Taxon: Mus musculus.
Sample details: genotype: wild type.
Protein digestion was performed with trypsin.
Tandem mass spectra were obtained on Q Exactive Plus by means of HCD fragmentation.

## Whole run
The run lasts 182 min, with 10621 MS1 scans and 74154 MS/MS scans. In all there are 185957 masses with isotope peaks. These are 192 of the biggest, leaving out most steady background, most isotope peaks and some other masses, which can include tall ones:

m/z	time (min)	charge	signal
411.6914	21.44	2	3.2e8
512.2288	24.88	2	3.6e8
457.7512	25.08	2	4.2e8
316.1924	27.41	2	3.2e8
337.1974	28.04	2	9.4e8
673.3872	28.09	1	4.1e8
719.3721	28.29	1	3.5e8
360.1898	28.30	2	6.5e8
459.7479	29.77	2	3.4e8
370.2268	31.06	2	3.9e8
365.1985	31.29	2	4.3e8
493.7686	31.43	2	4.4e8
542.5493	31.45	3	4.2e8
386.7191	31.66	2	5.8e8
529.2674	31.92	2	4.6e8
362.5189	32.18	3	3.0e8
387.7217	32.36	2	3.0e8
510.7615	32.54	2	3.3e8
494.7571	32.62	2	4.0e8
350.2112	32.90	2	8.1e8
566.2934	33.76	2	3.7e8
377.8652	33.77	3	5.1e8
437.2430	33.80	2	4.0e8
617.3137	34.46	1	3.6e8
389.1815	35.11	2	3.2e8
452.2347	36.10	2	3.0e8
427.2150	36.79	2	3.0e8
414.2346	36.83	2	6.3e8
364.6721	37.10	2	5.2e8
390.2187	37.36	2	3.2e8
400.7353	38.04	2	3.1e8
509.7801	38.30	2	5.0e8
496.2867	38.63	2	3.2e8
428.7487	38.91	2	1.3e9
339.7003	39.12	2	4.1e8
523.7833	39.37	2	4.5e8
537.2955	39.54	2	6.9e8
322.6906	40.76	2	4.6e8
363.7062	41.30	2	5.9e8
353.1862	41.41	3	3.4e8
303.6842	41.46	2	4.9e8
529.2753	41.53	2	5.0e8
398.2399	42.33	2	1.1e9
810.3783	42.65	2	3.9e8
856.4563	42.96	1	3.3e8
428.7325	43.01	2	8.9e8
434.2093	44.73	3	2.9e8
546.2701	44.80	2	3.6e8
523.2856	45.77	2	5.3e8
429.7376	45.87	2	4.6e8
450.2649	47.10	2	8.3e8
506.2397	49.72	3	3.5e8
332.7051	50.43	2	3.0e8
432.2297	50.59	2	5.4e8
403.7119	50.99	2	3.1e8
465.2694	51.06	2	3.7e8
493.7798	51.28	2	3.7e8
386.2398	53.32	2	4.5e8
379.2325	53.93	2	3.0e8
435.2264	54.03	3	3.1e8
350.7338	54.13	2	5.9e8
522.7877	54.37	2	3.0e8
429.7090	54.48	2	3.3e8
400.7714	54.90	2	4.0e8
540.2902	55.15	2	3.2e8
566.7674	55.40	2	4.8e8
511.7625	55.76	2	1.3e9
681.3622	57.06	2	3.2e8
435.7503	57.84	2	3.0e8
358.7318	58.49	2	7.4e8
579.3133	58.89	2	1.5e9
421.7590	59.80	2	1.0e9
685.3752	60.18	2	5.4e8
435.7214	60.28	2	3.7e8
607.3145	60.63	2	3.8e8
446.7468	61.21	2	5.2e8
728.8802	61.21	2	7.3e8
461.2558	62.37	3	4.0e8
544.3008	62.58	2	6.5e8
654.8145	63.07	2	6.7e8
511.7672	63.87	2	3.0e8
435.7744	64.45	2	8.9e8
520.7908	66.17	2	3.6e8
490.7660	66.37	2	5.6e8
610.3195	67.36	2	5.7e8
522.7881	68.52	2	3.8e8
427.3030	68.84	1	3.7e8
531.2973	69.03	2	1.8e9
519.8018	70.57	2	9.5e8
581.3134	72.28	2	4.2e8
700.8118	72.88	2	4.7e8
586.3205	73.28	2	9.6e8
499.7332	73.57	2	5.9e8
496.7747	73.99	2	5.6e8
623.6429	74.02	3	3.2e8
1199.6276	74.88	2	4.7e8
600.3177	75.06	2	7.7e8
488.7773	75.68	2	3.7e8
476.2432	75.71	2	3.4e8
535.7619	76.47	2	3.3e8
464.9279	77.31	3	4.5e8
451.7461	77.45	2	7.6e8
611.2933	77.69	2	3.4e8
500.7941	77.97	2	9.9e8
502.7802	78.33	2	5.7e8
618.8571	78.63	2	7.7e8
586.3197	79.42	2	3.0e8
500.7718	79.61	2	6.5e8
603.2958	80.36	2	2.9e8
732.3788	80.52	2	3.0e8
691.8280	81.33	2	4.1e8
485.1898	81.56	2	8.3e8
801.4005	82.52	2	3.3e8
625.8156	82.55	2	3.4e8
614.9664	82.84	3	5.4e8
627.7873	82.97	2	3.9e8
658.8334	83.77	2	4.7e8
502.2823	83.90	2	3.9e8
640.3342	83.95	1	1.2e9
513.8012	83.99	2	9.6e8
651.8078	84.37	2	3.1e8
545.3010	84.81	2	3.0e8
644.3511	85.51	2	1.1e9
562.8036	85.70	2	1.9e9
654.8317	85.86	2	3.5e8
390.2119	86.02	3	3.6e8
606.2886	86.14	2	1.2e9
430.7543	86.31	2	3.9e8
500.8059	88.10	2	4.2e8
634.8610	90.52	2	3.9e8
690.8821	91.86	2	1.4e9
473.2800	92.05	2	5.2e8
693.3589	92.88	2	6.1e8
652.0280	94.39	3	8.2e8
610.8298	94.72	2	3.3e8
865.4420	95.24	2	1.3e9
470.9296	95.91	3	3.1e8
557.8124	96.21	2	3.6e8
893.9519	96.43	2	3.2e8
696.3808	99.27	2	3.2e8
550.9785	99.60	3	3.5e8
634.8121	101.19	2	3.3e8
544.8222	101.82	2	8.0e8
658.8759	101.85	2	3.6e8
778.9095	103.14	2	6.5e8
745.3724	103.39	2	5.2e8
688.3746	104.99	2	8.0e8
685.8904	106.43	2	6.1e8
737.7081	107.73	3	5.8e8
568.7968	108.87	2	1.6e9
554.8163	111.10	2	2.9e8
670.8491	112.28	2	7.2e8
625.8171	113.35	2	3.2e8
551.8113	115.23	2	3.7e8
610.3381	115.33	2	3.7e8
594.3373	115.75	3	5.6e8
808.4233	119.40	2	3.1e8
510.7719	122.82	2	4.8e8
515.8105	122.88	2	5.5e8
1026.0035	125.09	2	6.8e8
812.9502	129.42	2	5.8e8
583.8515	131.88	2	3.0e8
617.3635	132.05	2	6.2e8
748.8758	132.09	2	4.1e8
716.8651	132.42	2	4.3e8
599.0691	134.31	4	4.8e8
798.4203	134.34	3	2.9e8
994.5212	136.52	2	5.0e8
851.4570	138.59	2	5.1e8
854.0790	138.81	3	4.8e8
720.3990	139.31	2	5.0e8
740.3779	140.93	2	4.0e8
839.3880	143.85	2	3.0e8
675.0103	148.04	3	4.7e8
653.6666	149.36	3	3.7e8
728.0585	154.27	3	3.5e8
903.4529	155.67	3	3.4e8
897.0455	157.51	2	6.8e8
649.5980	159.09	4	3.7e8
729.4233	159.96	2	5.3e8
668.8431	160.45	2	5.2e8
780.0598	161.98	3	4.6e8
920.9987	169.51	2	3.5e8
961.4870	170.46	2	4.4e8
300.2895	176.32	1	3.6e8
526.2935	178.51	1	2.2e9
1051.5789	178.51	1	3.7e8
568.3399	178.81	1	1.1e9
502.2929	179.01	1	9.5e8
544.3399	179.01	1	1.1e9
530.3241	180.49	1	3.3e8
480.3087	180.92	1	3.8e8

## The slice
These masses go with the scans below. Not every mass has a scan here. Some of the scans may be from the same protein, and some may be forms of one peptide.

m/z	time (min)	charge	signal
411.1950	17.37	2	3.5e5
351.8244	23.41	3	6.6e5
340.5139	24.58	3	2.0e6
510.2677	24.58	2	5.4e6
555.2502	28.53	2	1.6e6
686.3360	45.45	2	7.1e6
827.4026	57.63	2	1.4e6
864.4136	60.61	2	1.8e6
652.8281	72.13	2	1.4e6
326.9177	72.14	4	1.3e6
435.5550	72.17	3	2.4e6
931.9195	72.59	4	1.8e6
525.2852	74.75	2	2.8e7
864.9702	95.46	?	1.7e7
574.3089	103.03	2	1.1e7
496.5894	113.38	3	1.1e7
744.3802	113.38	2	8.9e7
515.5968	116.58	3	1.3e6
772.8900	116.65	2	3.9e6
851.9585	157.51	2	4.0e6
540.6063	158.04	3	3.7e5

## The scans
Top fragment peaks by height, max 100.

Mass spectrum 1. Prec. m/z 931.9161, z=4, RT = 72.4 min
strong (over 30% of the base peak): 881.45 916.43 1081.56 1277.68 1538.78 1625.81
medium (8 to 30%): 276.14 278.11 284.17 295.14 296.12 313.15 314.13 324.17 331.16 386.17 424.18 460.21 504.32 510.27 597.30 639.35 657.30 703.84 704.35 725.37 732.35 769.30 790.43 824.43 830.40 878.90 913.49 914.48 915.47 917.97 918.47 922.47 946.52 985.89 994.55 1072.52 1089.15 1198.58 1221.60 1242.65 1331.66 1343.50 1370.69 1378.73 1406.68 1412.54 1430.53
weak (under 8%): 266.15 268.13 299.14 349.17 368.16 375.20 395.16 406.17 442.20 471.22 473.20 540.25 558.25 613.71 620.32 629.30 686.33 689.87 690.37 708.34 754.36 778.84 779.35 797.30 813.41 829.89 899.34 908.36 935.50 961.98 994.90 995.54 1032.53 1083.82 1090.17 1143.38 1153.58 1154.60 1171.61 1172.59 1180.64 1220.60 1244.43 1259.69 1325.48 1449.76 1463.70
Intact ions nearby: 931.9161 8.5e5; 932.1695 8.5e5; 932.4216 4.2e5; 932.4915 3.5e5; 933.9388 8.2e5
Fragment matches: 284.17: y2 | 510.27: y4 | 597.30: y5 | 725.37: y6 | 824.43: y7 | 881.45: y8 | 1081.56: y10 | 1180.64: y11 | 1277.68: y12 | 639.35: y12++ | 1378.73: y13 | 689.87: y13++ | 1449.76: y14 | 918.47: y18++ | 961.98: y19++ | 1089.15: y31+++ | 460.21: b4 | 708.34: y6-NH3 | 1259.69: y12-H2O | 314.13: b3-H2O | 442.20: b4-H2O | 295.14: internal QSP-H2O | 313.15: internal QSP | 331.16: internal TTQ | 690.37: y13++ iso1
Proposed peptide: ETTQPETC(cam)DGHGC(cam)ETVSPSN(deam)SATPVSLGVQSPEHK - 0.55 or ETTQPETC(cam)DGHGC(cam)ETVSPSNSATPVSLGVQSPEHK isolated at M+1 - 0.25
A deamidated peptide is hard to tell from a heavier isotope of the unmodified one.
Protein: Ankyrin-2 (Ank2, Q8C8R3), if the peptide is right

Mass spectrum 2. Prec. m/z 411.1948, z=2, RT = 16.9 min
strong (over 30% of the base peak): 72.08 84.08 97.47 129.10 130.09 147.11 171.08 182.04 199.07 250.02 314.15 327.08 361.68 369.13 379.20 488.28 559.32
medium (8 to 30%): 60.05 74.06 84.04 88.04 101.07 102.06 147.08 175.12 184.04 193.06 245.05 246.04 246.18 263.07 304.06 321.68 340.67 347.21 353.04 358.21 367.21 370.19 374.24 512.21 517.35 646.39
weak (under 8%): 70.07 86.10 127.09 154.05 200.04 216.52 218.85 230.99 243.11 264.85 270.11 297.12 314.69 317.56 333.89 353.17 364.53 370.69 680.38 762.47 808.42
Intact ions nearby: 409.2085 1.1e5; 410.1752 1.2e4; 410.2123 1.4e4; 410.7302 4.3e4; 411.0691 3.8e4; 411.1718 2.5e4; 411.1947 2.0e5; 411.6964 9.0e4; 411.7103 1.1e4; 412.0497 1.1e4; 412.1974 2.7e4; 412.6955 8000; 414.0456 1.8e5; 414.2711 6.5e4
Fragment matches: 147.11: y1 | 246.18: y2 | 374.24: y3 | 488.28: y4 | 559.32: y5 | 263.07: b2 | 129.10: y1-H2O | 130.09: y1-NH3 | 199.07: b2-CH4SO | 512.21: b5-CH4SO | 88.04: a1 | 379.20: prec-CH4SO++ | 314.15: internal ANQ | 72.08: Imm-V | 84.04: Imm-Q-NH3 | 84.08: Imm-K-NH3 | 101.07: Imm-Q
Proposed peptide: DM(ox)ANQVK - 0.99
Protein: Parkinson disease protein 7 homolog (Park7, Q99LX0)

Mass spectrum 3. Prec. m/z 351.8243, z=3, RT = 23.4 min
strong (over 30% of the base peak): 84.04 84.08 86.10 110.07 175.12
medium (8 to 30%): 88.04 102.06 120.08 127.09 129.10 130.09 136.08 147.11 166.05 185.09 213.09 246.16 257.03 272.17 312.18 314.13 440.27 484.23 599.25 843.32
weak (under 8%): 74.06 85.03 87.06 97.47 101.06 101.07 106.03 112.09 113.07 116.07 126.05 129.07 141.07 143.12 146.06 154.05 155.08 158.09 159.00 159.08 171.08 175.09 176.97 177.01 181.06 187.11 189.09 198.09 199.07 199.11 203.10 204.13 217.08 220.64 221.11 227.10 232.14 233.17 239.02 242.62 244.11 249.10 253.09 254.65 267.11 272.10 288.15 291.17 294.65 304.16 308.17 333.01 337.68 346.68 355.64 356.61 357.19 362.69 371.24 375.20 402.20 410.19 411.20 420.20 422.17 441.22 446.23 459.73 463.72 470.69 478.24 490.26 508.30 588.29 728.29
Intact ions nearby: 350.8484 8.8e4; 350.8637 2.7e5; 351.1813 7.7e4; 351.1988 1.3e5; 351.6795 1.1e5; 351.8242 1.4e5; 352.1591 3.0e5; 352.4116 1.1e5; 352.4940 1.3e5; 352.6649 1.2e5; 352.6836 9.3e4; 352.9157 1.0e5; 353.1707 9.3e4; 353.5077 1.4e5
Fragment matches: 175.12: y1 | 484.23: y4 | 242.62: y4++ | 599.25: y5 | 728.29: y6 | 843.32: y7 | 422.17: y7++ | 470.69: y8++ | 314.13: y8+++ | 158.09: y1-NH3 | 355.64: y6-H2O++ | 84.04: Imm-E-H2O | 86.10: Imm-L/I | 88.04: Imm-D | 102.06: Imm-E | 110.07: Imm-H | 112.09: Imm-R-NH3
Proposed peptide: IPDEN(deam)GHDR - 0.99
Protein: Ankyrin-2 (Ank2, Q8C8R3)

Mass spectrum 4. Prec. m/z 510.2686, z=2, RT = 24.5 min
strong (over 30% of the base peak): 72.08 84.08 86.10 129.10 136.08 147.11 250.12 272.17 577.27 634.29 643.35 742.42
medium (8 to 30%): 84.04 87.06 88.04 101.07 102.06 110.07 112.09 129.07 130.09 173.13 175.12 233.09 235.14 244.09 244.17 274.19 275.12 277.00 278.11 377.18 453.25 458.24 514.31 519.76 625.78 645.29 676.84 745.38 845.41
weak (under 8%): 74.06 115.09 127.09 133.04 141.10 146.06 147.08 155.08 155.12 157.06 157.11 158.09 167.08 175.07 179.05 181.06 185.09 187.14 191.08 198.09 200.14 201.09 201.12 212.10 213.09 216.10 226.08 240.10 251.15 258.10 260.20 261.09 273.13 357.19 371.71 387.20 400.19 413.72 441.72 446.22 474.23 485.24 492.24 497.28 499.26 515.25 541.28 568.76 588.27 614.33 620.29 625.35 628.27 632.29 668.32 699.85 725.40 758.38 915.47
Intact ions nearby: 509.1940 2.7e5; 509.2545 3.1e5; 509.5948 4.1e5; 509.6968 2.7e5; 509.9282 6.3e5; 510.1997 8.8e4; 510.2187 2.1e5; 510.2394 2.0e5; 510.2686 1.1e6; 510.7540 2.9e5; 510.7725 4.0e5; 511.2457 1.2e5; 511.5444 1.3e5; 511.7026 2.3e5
Fragment matches: 147.11: y1 | 244.17: y2 | 514.31: y4 | 643.35: y5 | 742.42: y6 | 371.71: y6++ | 453.25: y7++ | 278.11: b2 | 377.18: b3 | 129.10: y1-H2O | 130.09: y1-NH3 | 497.28: y4-NH3 | 261.09: b2-NH3 | 87.06: a1 | 250.12: a2 | 400.19: internal ENR | 499.26: internal VENR | 72.08: Imm-V | 84.04: Imm-E-H2O | 84.08: Imm-K-NH3 | 102.06: Imm-E | 112.09: Imm-R-NH3 | 136.08: Imm-Y
Proposed peptide: NYVENRPK - 0.99
Protein: Mitogen-activated protein kinase 9 (Mapk9, Q9WTU6) (or a close relative)

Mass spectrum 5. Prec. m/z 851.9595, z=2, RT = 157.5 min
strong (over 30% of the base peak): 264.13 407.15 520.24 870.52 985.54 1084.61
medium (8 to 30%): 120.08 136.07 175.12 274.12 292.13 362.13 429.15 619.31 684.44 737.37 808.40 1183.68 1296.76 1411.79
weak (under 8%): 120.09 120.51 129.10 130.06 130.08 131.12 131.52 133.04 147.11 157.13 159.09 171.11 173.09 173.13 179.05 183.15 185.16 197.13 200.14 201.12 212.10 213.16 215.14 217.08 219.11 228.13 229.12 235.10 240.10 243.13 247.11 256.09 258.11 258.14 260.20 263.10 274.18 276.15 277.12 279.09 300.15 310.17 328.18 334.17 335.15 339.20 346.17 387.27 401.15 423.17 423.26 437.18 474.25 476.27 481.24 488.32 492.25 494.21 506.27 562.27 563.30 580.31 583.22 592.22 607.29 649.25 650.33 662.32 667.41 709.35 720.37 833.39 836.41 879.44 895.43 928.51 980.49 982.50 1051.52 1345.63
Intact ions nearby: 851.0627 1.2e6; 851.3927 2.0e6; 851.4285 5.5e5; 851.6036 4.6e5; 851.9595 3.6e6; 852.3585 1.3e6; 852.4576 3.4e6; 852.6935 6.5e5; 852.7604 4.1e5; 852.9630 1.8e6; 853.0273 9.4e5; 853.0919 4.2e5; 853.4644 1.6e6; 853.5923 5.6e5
Fragment matches: 175.12: y1 | 274.18: y2 | 387.27: y3 | 488.32: y4 | 684.44: y6 | 870.52: y7 | 985.54: y8 | 1084.61: y9 | 1183.68: y10 | 1296.76: y11 | 1411.79: y12 | 292.13: b2 | 407.15: b3 | 520.24: b4 | 619.31: b5 | 667.41: y6-NH3 | 264.13: a2 | 492.25: a4 | 173.13: internal VT-CO | 197.13: internal PV | 201.12: internal VT | 229.12: internal DL | 279.09: internal YD | 328.18: internal DLV | 136.07: Imm-Y | 159.09: Imm-W
Proposed peptide: (cam)-AYDLVVDWPVTLVR - 0.70
Protein: NADH dehydrogenase [ubiquinone] 1 beta subcomplex subunit 10 (Ndufb10, Q9DCS9), if the peptide is right

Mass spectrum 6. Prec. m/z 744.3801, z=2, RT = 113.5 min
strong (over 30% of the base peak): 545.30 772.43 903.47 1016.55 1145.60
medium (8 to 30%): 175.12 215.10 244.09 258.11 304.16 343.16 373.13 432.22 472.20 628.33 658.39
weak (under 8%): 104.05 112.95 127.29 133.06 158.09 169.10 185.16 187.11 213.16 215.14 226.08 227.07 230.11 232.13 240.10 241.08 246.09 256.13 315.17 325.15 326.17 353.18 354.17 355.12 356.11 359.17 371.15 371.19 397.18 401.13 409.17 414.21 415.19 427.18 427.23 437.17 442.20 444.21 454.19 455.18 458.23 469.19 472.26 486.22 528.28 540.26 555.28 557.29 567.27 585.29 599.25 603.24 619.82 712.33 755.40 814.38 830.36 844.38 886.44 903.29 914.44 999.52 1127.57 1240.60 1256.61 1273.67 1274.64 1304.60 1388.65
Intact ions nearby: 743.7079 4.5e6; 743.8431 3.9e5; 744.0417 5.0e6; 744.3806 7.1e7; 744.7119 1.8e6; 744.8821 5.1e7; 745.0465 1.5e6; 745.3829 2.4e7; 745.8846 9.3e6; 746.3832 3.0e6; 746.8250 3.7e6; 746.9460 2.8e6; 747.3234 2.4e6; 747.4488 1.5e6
Fragment matches: 175.12: y1 | 304.16: y2 | 432.22: y3 | 545.30: y4 | 658.39: y5 | 772.43: y6 | 903.47: y7 | 1016.55: y8 | 1145.60: y9 | 215.10: b2 | 343.16: b3 | 472.20: b4 | 585.29: b5 | 830.36: b7 | 158.09: y1-NH3 | 414.21: y3-H2O | 415.19: y3-NH3 | 528.28: y4-NH3 | 755.40: y6-NH3 | 886.44: y7-NH3 | 999.52: y8-NH3 | 628.33: y10-H2O++ | 325.15: b3-H2O | 454.19: b4-H2O | 455.18: b4-NH3 | 567.27: b5-H2O | 187.11: a2 | 315.17: a3 | 444.21: a4 | 557.29: a5 | 230.11: internal QE-CO | 240.10: internal QE-H2O | 244.09: internal DQ | 246.09: internal MN | 258.11: internal QE | 353.18: internal QEI-H2O | 355.12: internal DQE-H2O | 359.17: internal IMN | 371.19: internal QEI | 373.13: internal DQE | 486.22: internal DQEI | 104.05: Imm-M
Proposed peptide: VDQEIMNIIQER - 0.99
Protein: NADH dehydrogenase [ubiquinone] 1 beta subcomplex subunit 10 (Ndufb10, Q9DCS9)

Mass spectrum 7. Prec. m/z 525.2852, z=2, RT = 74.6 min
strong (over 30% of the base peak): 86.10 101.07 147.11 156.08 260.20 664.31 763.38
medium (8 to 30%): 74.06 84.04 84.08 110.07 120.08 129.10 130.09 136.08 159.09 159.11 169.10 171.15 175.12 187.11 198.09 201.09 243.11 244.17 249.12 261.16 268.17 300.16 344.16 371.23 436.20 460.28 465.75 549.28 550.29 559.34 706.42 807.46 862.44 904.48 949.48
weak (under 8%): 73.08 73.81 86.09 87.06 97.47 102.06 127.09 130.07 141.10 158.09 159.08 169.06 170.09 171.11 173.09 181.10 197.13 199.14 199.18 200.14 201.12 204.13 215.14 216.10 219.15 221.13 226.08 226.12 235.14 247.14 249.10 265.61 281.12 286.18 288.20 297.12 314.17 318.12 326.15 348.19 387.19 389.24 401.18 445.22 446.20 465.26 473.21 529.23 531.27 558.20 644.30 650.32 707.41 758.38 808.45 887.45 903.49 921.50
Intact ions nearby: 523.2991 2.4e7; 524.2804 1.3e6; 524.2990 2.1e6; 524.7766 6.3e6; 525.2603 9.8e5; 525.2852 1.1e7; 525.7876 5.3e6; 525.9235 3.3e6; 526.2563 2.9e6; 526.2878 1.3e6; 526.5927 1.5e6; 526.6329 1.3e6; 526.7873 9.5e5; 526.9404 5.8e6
Fragment matches: none made
Proposed peptide: unknown

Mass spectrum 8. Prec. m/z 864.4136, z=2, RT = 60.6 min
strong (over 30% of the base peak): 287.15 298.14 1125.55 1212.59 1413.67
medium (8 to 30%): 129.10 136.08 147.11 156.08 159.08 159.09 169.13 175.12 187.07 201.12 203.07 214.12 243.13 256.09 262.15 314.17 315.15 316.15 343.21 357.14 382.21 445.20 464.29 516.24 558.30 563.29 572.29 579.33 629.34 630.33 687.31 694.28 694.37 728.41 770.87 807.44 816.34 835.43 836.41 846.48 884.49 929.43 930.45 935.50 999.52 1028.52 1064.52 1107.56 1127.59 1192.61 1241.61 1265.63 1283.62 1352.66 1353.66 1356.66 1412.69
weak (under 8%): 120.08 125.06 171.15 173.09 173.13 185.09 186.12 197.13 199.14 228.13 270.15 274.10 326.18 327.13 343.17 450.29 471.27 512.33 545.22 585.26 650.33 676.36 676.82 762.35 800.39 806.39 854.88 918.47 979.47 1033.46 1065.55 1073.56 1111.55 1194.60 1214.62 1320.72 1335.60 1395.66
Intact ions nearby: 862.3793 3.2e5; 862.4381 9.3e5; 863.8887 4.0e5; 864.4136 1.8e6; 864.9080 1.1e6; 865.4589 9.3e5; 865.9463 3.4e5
Fragment matches: 147.11: y1 | 572.29: y5 | 687.31: y6 | 816.34: y7 | 929.43: y8 | 1028.52: y9 | 1125.55: y10 | 563.29: y10++ | 1212.59: y11 | 1283.62: y12 | 1412.69: y13 | 203.07: b2 | 316.15: b3 | 445.20: b4 | 516.24: b5 | 129.10: y1-H2O | 1107.56: y10-H2O | 1194.60: y11-H2O | 1265.63: y12-H2O | 1395.66: y13-NH3 | 298.14: b3-H2O | 585.26: b6-H2O | 314.17: internal LEA
Proposed peptide: DSLEASPVLEDNSSHK - 0.90
Protein: Ankyrin-2 (Ank2, Q8C8R3)

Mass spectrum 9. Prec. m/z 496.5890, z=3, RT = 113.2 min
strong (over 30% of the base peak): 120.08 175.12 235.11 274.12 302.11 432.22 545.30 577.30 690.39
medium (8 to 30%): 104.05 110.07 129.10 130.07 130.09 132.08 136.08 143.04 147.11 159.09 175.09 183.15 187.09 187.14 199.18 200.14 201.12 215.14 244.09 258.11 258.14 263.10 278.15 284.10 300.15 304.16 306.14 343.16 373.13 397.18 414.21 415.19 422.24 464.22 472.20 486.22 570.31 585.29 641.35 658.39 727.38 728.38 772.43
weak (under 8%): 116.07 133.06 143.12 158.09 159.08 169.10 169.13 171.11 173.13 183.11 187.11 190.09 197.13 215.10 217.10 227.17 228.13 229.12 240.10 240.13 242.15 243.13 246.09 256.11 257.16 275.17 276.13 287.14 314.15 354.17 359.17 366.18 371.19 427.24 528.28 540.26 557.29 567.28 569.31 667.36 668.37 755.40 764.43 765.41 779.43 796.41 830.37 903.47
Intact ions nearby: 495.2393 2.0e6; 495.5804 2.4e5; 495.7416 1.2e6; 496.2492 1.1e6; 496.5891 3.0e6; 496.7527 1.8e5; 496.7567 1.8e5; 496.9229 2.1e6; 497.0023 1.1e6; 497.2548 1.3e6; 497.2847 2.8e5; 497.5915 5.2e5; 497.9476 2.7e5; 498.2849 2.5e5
The same neutral mass as scan 6, at another charge and at about the same time. Shared peaks include that scan's b7, y1, y2, y3, y4, y5, y6 and y7.
Fragment matches: 175.12: y1 | 304.16: y2 | 432.22: y3 | 545.30: y4 | 658.39: y5 | 772.43: y6 | 903.47: y7 | 215.10: b2 | 343.16: b3 | 472.20: b4 | 585.29: b5 | 830.37: b7 | 158.09: y1-NH3 | 287.14: y2-NH3 | 414.21: y3-H2O | 415.19: y3-NH3 | 528.28: y4-NH3 | 755.40: y6-NH3 | 567.28: b5-H2O | 187.11: a2 | 557.29: a5 | 359.17: internal IMN | 371.19: internal QEI | 373.13: internal DQE | 486.22: internal DQEI | 104.05: Imm-M
Proposed peptide: VDQEIMNIIQER - 0.99
Protein: NADH dehydrogenase [ubiquinone] 1 beta subcomplex subunit 10 (Ndufb10, Q9DCS9)

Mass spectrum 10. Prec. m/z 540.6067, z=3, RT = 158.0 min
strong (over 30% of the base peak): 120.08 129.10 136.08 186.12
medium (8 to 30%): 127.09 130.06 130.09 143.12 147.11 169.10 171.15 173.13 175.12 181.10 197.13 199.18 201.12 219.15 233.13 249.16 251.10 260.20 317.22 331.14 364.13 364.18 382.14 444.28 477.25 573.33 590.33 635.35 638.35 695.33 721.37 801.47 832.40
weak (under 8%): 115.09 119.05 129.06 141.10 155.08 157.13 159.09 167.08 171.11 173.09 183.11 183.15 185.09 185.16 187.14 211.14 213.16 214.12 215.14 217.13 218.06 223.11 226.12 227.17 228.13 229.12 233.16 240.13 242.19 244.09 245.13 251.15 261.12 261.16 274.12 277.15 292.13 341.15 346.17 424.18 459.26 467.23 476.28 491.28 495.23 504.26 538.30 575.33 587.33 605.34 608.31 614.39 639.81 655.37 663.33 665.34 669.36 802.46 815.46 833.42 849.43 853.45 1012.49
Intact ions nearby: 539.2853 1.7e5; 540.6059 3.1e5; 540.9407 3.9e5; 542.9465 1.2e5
Fragment matches: 147.11: y1 | 260.20: y2 | 317.22: y3 | 477.25: y4 | 590.33: y5 | 721.37: y6 | 849.43: y7 | 1012.49: y8 | 382.14: b3 | 495.23: b4 | 608.31: b5 | 129.10: y1-H2O | 130.09: y1-NH3 | 242.19: y2-H2O | 832.40: y7-NH3 | 364.13: b3-H2O | 467.23: a4 | 331.14: internal LC(cam)G | 136.08: Imm-Y
Proposed peptide: MSYLLYQMLC(cam)GIK - 0.99
Protein: Mitogen-activated protein kinase 9 (Mapk9, Q9WTU6) (or a close relative)

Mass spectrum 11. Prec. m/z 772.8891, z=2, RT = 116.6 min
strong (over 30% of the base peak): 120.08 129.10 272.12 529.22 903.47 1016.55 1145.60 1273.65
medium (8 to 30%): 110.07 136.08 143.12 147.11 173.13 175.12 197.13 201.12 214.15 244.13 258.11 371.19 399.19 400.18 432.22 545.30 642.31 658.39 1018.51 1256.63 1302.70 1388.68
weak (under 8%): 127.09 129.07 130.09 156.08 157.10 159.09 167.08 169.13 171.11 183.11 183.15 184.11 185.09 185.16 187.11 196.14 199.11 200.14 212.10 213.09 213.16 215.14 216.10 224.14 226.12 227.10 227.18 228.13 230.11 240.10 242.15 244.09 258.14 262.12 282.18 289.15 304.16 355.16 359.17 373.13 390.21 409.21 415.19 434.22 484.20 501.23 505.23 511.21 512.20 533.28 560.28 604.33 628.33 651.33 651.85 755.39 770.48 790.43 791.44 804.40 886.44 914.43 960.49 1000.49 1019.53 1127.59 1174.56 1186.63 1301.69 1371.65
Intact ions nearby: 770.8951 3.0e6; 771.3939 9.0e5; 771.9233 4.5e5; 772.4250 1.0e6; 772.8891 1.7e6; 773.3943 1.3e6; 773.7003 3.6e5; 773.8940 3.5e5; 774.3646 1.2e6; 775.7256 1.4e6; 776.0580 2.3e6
Compared with scan 6, the neutral mass is about 57.02 Da heavier. Shared peaks include scan 6's y1, y2, y3, y4, y5, y7, y8 and y9. Moved by the same mass: scan 6's b2 to 272.12, b3 to 400.18, b4 to 529.22, b5 to 642.31.
Fragment matches: 175.12: y1 | 304.16: y2 | 432.22: y3 | 545.30: y4 | 658.39: y5 | 903.47: y7 | 1016.55: y8 | 1145.60: y9 | 1273.65: y10 | 1388.68: y11 | 157.10: b1 | 272.12: b2 | 400.18: b3 | 529.22: b4 | 642.31: b5 | 415.19: y3-NH3 | 886.44: y7-NH3 | 1127.59: y9-H2O | 1256.63: y10-NH3 | 628.33: y10-H2O++ | 1371.65: y11-NH3 | 511.21: b4-H2O | 512.20: b4-NH3 | 129.10: a1 | 244.13: a2 | 501.23: a4 | 200.14: internal NI-CO | 214.15: internal IQ-CO | 216.10: internal DQ-CO | 227.18: internal II | 228.13: internal NI | 230.11: internal QE-CO | 240.10: internal QE-H2O | 242.15: internal IQ | 244.09: internal DQ | 258.11: internal QE | 359.17: internal IMN | 371.19: internal QEI | 373.13: internal DQE
Proposed peptide: (cam)-VDQEIMNIIQER - 0.90
Protein: NADH dehydrogenase [ubiquinone] 1 beta subcomplex subunit 10 (Ndufb10, Q9DCS9)

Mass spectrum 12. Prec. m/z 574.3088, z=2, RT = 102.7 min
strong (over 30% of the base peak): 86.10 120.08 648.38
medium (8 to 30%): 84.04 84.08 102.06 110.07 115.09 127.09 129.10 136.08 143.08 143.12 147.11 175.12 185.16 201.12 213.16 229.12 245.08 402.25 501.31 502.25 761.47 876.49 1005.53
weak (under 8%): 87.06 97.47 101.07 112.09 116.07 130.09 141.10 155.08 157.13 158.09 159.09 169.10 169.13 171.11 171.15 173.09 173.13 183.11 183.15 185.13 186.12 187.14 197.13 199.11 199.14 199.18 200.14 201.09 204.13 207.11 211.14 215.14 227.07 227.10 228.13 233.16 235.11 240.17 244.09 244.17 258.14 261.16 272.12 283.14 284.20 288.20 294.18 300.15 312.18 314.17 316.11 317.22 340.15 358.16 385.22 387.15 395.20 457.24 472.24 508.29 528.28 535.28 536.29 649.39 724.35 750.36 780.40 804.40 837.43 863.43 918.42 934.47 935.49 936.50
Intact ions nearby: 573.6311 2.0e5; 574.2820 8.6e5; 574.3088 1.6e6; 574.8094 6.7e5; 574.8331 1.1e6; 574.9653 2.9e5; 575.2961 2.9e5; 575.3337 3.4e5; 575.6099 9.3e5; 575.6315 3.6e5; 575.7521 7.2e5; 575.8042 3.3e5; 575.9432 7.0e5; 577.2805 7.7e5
Fragment matches: 175.12: y1 | 288.20: y2 | 402.25: y3 | 501.31: y4 | 648.38: y5 | 761.47: y6 | 876.49: y7 | 1005.53: y8 | 143.08: b2 | 272.12: b3 | 387.15: b4 | 158.09: y1-NH3 | 385.22: y3-NH3 | 115.09: a2 | 316.11: internal AED | 340.15: internal EDL-H2O | 358.16: internal EDL | 84.04: Imm-E-H2O | 86.10: Imm-L/I | 87.06: Imm-N | 102.06: Imm-E | 112.09: Imm-R-NH3 | 120.08: Imm-F
Proposed peptide: AAEDLFVNIR - 0.99
Protein: Nck-associated protein 1 (Nckap1, P28660)

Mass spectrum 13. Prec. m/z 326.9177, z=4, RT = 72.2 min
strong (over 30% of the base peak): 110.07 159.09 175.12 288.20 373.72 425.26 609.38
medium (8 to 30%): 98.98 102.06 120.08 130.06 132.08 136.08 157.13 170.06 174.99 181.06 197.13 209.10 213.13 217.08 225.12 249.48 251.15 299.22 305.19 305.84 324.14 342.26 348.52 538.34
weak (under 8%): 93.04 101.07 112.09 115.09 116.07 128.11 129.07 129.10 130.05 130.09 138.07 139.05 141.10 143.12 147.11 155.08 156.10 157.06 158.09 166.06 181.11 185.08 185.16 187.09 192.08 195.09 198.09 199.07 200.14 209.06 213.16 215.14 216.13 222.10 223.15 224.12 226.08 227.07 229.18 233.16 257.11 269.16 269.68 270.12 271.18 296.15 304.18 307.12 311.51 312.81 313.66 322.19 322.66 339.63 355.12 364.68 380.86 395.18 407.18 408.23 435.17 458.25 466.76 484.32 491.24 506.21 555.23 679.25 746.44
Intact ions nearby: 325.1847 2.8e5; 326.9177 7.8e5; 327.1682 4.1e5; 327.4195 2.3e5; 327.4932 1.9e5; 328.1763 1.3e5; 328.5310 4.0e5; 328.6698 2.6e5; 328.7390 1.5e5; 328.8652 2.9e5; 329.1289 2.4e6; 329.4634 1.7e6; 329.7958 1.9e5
Fragment matches: 175.12: y1 | 288.20: y2 | 425.26: y3 | 213.13: y3++ | 538.34: y4 | 269.68: y4++ | 609.38: y5 | 305.19: y5++ | 746.44: y6 | 373.72: y6++ | 249.48: y6+++ | 466.76: y7++ | 311.51: y7+++ | 158.09: y1-NH3 | 271.18: y2-NH3 | 408.23: y3-NH3 | 458.25: y7-NH3++ | 226.08: b2-H2O | 227.07: b2-NH3 | 355.12: b3-H2O | 679.25: b5-NH3 | 339.63: b5-H2O++ | 101.07: a1 | 322.66: prec-NH3++++ | 181.11: internal HA-CO | 209.10: internal HA | 223.15: internal LH-CO | 251.15: internal LH | 296.15: internal WH-CO | 322.19: internal HAL | 324.14: internal WH | 395.18: internal WHA | 102.06: Imm-E | 110.07: Imm-H | 112.09: Imm-R-NH3 | 159.09: Imm-W
Proposed peptide: QDEWHALHLR - 0.99
Protein: Transmembrane protein 178B (Tmem178b, A0A5F8MQ13)

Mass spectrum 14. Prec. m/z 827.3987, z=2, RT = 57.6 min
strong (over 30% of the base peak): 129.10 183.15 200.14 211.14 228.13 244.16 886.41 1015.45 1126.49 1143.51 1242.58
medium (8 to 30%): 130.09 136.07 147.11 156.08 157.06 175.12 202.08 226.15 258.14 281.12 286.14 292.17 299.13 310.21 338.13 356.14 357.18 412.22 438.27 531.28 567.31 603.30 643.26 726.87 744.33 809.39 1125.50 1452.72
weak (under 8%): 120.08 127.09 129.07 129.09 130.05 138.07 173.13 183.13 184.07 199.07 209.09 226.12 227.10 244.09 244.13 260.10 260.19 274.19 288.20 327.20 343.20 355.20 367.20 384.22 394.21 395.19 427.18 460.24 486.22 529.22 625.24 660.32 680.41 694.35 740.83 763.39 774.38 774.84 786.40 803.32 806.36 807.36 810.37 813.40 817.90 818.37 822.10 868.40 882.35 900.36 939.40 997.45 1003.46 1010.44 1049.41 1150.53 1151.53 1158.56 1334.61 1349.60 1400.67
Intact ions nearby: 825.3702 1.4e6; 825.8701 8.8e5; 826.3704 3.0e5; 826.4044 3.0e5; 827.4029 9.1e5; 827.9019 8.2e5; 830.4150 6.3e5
Fragment matches: 147.11: y1 | 244.16: y2 | 460.24: y4 | 531.28: y5 | 660.32: y6 | 886.41: y8 | 1015.45: y9 | 1143.51: y10 | 1242.58: y11 | 1452.72: y13 | 726.87: y13++ | 202.08: b2 | 299.13: b3 | 412.22: b4 | 129.10: y1-H2O | 130.09: y1-NH3 | 226.15: y2-H2O | 355.20: y3-H2O | 868.40: y8-H2O | 1125.50: y10-H2O | 1126.49: y10-NH3 | 184.07: b2-H2O | 281.12: b3-H2O | 394.21: b4-H2O | 384.22: a4 | 183.15: internal PI-CO | 200.14: internal VQ-CO | 209.09: internal EP-H2O | 211.14: internal PI | 227.10: internal EP | 228.13: internal VQ | 310.21: internal PIV | 338.13: internal EPE-H2O | 356.14: internal EPE | 357.18: internal VQE | 427.18: internal PEEA | 438.27: internal PIVQ | 567.31: internal PIVQE | 643.26: internal PEEASE
Proposed peptide: (cam)-GSPIVQEPEEASEPK - 0.55
Protein: Ankyrin-2 (Ank2, Q8C8R3), if the peptide is right

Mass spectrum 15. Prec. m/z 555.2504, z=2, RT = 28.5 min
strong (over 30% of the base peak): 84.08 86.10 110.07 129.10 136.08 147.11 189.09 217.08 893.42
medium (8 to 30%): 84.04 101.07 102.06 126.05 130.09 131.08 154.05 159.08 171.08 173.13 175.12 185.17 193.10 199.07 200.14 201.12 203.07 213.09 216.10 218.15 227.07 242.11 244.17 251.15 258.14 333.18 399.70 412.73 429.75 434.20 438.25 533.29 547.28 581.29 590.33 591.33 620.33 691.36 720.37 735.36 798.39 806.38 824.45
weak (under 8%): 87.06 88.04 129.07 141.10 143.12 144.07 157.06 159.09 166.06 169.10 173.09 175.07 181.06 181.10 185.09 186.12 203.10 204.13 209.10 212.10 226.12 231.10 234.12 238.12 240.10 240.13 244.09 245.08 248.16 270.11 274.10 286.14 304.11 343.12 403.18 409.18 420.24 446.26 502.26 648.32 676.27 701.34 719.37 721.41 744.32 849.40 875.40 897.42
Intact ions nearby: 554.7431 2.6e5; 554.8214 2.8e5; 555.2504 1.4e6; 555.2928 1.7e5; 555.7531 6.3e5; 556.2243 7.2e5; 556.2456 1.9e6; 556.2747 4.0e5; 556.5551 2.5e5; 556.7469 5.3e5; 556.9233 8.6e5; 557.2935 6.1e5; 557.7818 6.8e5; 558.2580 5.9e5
Fragment matches: 147.11: y1 | 218.15: y2 | 333.18: y3 | 446.26: y4 | 533.29: y5 | 620.33: y6 | 691.36: y7 | 806.38: y8 | 893.42: y9 | 217.08: b2 | 304.11: b3 | 129.10: y1-H2O | 130.09: y1-NH3 | 200.14: y2-H2O | 201.12: y2-NH3 | 258.14: y5-H2O++ | 199.07: b2-H2O | 189.09: a2 | 274.10: internal SDA | 403.18: internal SSLD | 84.04: Imm-E-H2O | 84.08: Imm-K-NH3 | 86.10: Imm-L/I | 88.04: Imm-D | 102.06: Imm-E
Proposed peptide: SESDASSLDAK - 0.99
Protein: Ankyrin-2 (Ank2, Q8C8R3)

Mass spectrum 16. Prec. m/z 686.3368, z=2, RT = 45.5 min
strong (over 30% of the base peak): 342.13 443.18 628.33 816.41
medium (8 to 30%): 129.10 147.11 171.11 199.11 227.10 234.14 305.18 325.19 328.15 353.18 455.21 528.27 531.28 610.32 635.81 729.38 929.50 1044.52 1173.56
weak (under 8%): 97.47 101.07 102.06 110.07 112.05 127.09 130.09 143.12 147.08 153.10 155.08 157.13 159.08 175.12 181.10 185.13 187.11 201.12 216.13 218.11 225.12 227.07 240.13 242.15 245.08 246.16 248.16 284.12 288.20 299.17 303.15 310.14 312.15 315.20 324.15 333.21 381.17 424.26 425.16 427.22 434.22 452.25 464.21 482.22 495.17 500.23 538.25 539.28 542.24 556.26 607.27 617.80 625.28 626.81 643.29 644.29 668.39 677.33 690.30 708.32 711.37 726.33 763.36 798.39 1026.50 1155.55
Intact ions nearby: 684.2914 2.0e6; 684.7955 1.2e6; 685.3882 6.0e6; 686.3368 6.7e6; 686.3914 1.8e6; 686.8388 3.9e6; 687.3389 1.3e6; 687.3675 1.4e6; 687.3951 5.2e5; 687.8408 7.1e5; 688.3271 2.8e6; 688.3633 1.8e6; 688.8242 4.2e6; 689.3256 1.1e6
Fragment matches: 147.11: y1 | 248.16: y2 | 305.18: y3 | 434.22: y4 | 531.28: y5 | 628.33: y6 | 729.38: y7 | 816.41: y8 | 929.50: y9 | 1044.52: y10 | 1173.56: y11 | 635.81: y12++ | 199.11: b2 | 328.15: b3 | 443.18: b4 | 556.26: b5 | 643.29: b6 | 129.10: y1-H2O | 130.09: y1-NH3 | 610.32: y6-H2O | 711.37: y7-H2O | 798.39: y8-H2O | 1155.55: y11-H2O | 626.81: y12-H2O++ | 181.10: b2-H2O | 310.14: b3-H2O | 425.16: b4-H2O | 538.25: b5-H2O | 625.28: b6-H2O | 726.33: b7-H2O | 171.11: a2 | 528.27: a5 | 677.33: prec-H2O++ | 159.08: internal GT | 201.12: internal IS | 227.07: internal ED-H2O | 227.10: internal PE | 245.08: internal ED | 284.12: internal PEG | 324.15: internal PPE | 342.13: internal PED | 381.17: internal PPEG | 455.21: internal PEDI | 482.22: internal PPEGT | 542.24: internal PEDIS | 102.06: Imm-E
Proposed peptide: TPEDISTPPEGTK - 0.99
Protein: Ankyrin-2 (Ank2, Q8C8R3)

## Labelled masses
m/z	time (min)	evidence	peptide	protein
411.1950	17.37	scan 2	DM(ox)ANQVK	Park7
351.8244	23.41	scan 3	IPDEN(deam)GHDR	Ank2
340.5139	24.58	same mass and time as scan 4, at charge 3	NYVENRPK	Mapk9 (or a close relative)
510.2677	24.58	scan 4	NYVENRPK	Mapk9 (or a close relative)
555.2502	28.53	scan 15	SESDASSLDAK	Ank2
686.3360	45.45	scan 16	TPEDISTPPEGTK	Ank2
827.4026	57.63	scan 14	(cam)-GSPIVQEPEEASEPK (uncertain)	Ank2, if the peptide is right
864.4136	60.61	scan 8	DSLEASPVLEDNSSHK	Ank2
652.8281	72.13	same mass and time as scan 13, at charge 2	QDEWHALHLR	Tmem178b
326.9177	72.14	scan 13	QDEWHALHLR	Tmem178b
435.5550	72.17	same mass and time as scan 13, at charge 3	QDEWHALHLR	Tmem178b
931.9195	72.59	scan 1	ETTQPETC(cam)DGHGC(cam)ETVSPSN(deam)SATPVSLGVQSPEHK (uncertain)	Ank2, if the peptide is right
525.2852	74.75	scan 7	unknown	-
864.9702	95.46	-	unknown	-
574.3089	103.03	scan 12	AAEDLFVNIR	Nckap1
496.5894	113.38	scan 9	VDQEIMNIIQER	Ndufb10
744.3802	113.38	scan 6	VDQEIMNIIQER	Ndufb10
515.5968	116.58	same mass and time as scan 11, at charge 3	(cam)-VDQEIMNIIQER	Ndufb10
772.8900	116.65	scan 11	(cam)-VDQEIMNIIQER	Ndufb10
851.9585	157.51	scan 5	(cam)-AYDLVVDWPVTLVR (uncertain)	Ndufb10, if the peptide is right
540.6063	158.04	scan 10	MSYLLYQMLC(cam)GIK	Mapk9 (or a close relative)

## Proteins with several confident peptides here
- Scans 3, 8, 15 and 16: 4 peptides of Ankyrin-2 (Ank2, Q8C8R3). These scans cover residues 2394-2409, 3343-3353, 3503-3511 and 3739-3751 of its 3898 residues. Scans 1 and 14 may belong here too.
- Scans 4 and 10: 2 peptides of Mitogen-activated protein kinase 9 (Mapk9, Q9WTU6). These scans cover residues 128-140 and 258-265 of its 423 residues. Each could also come from a close relative.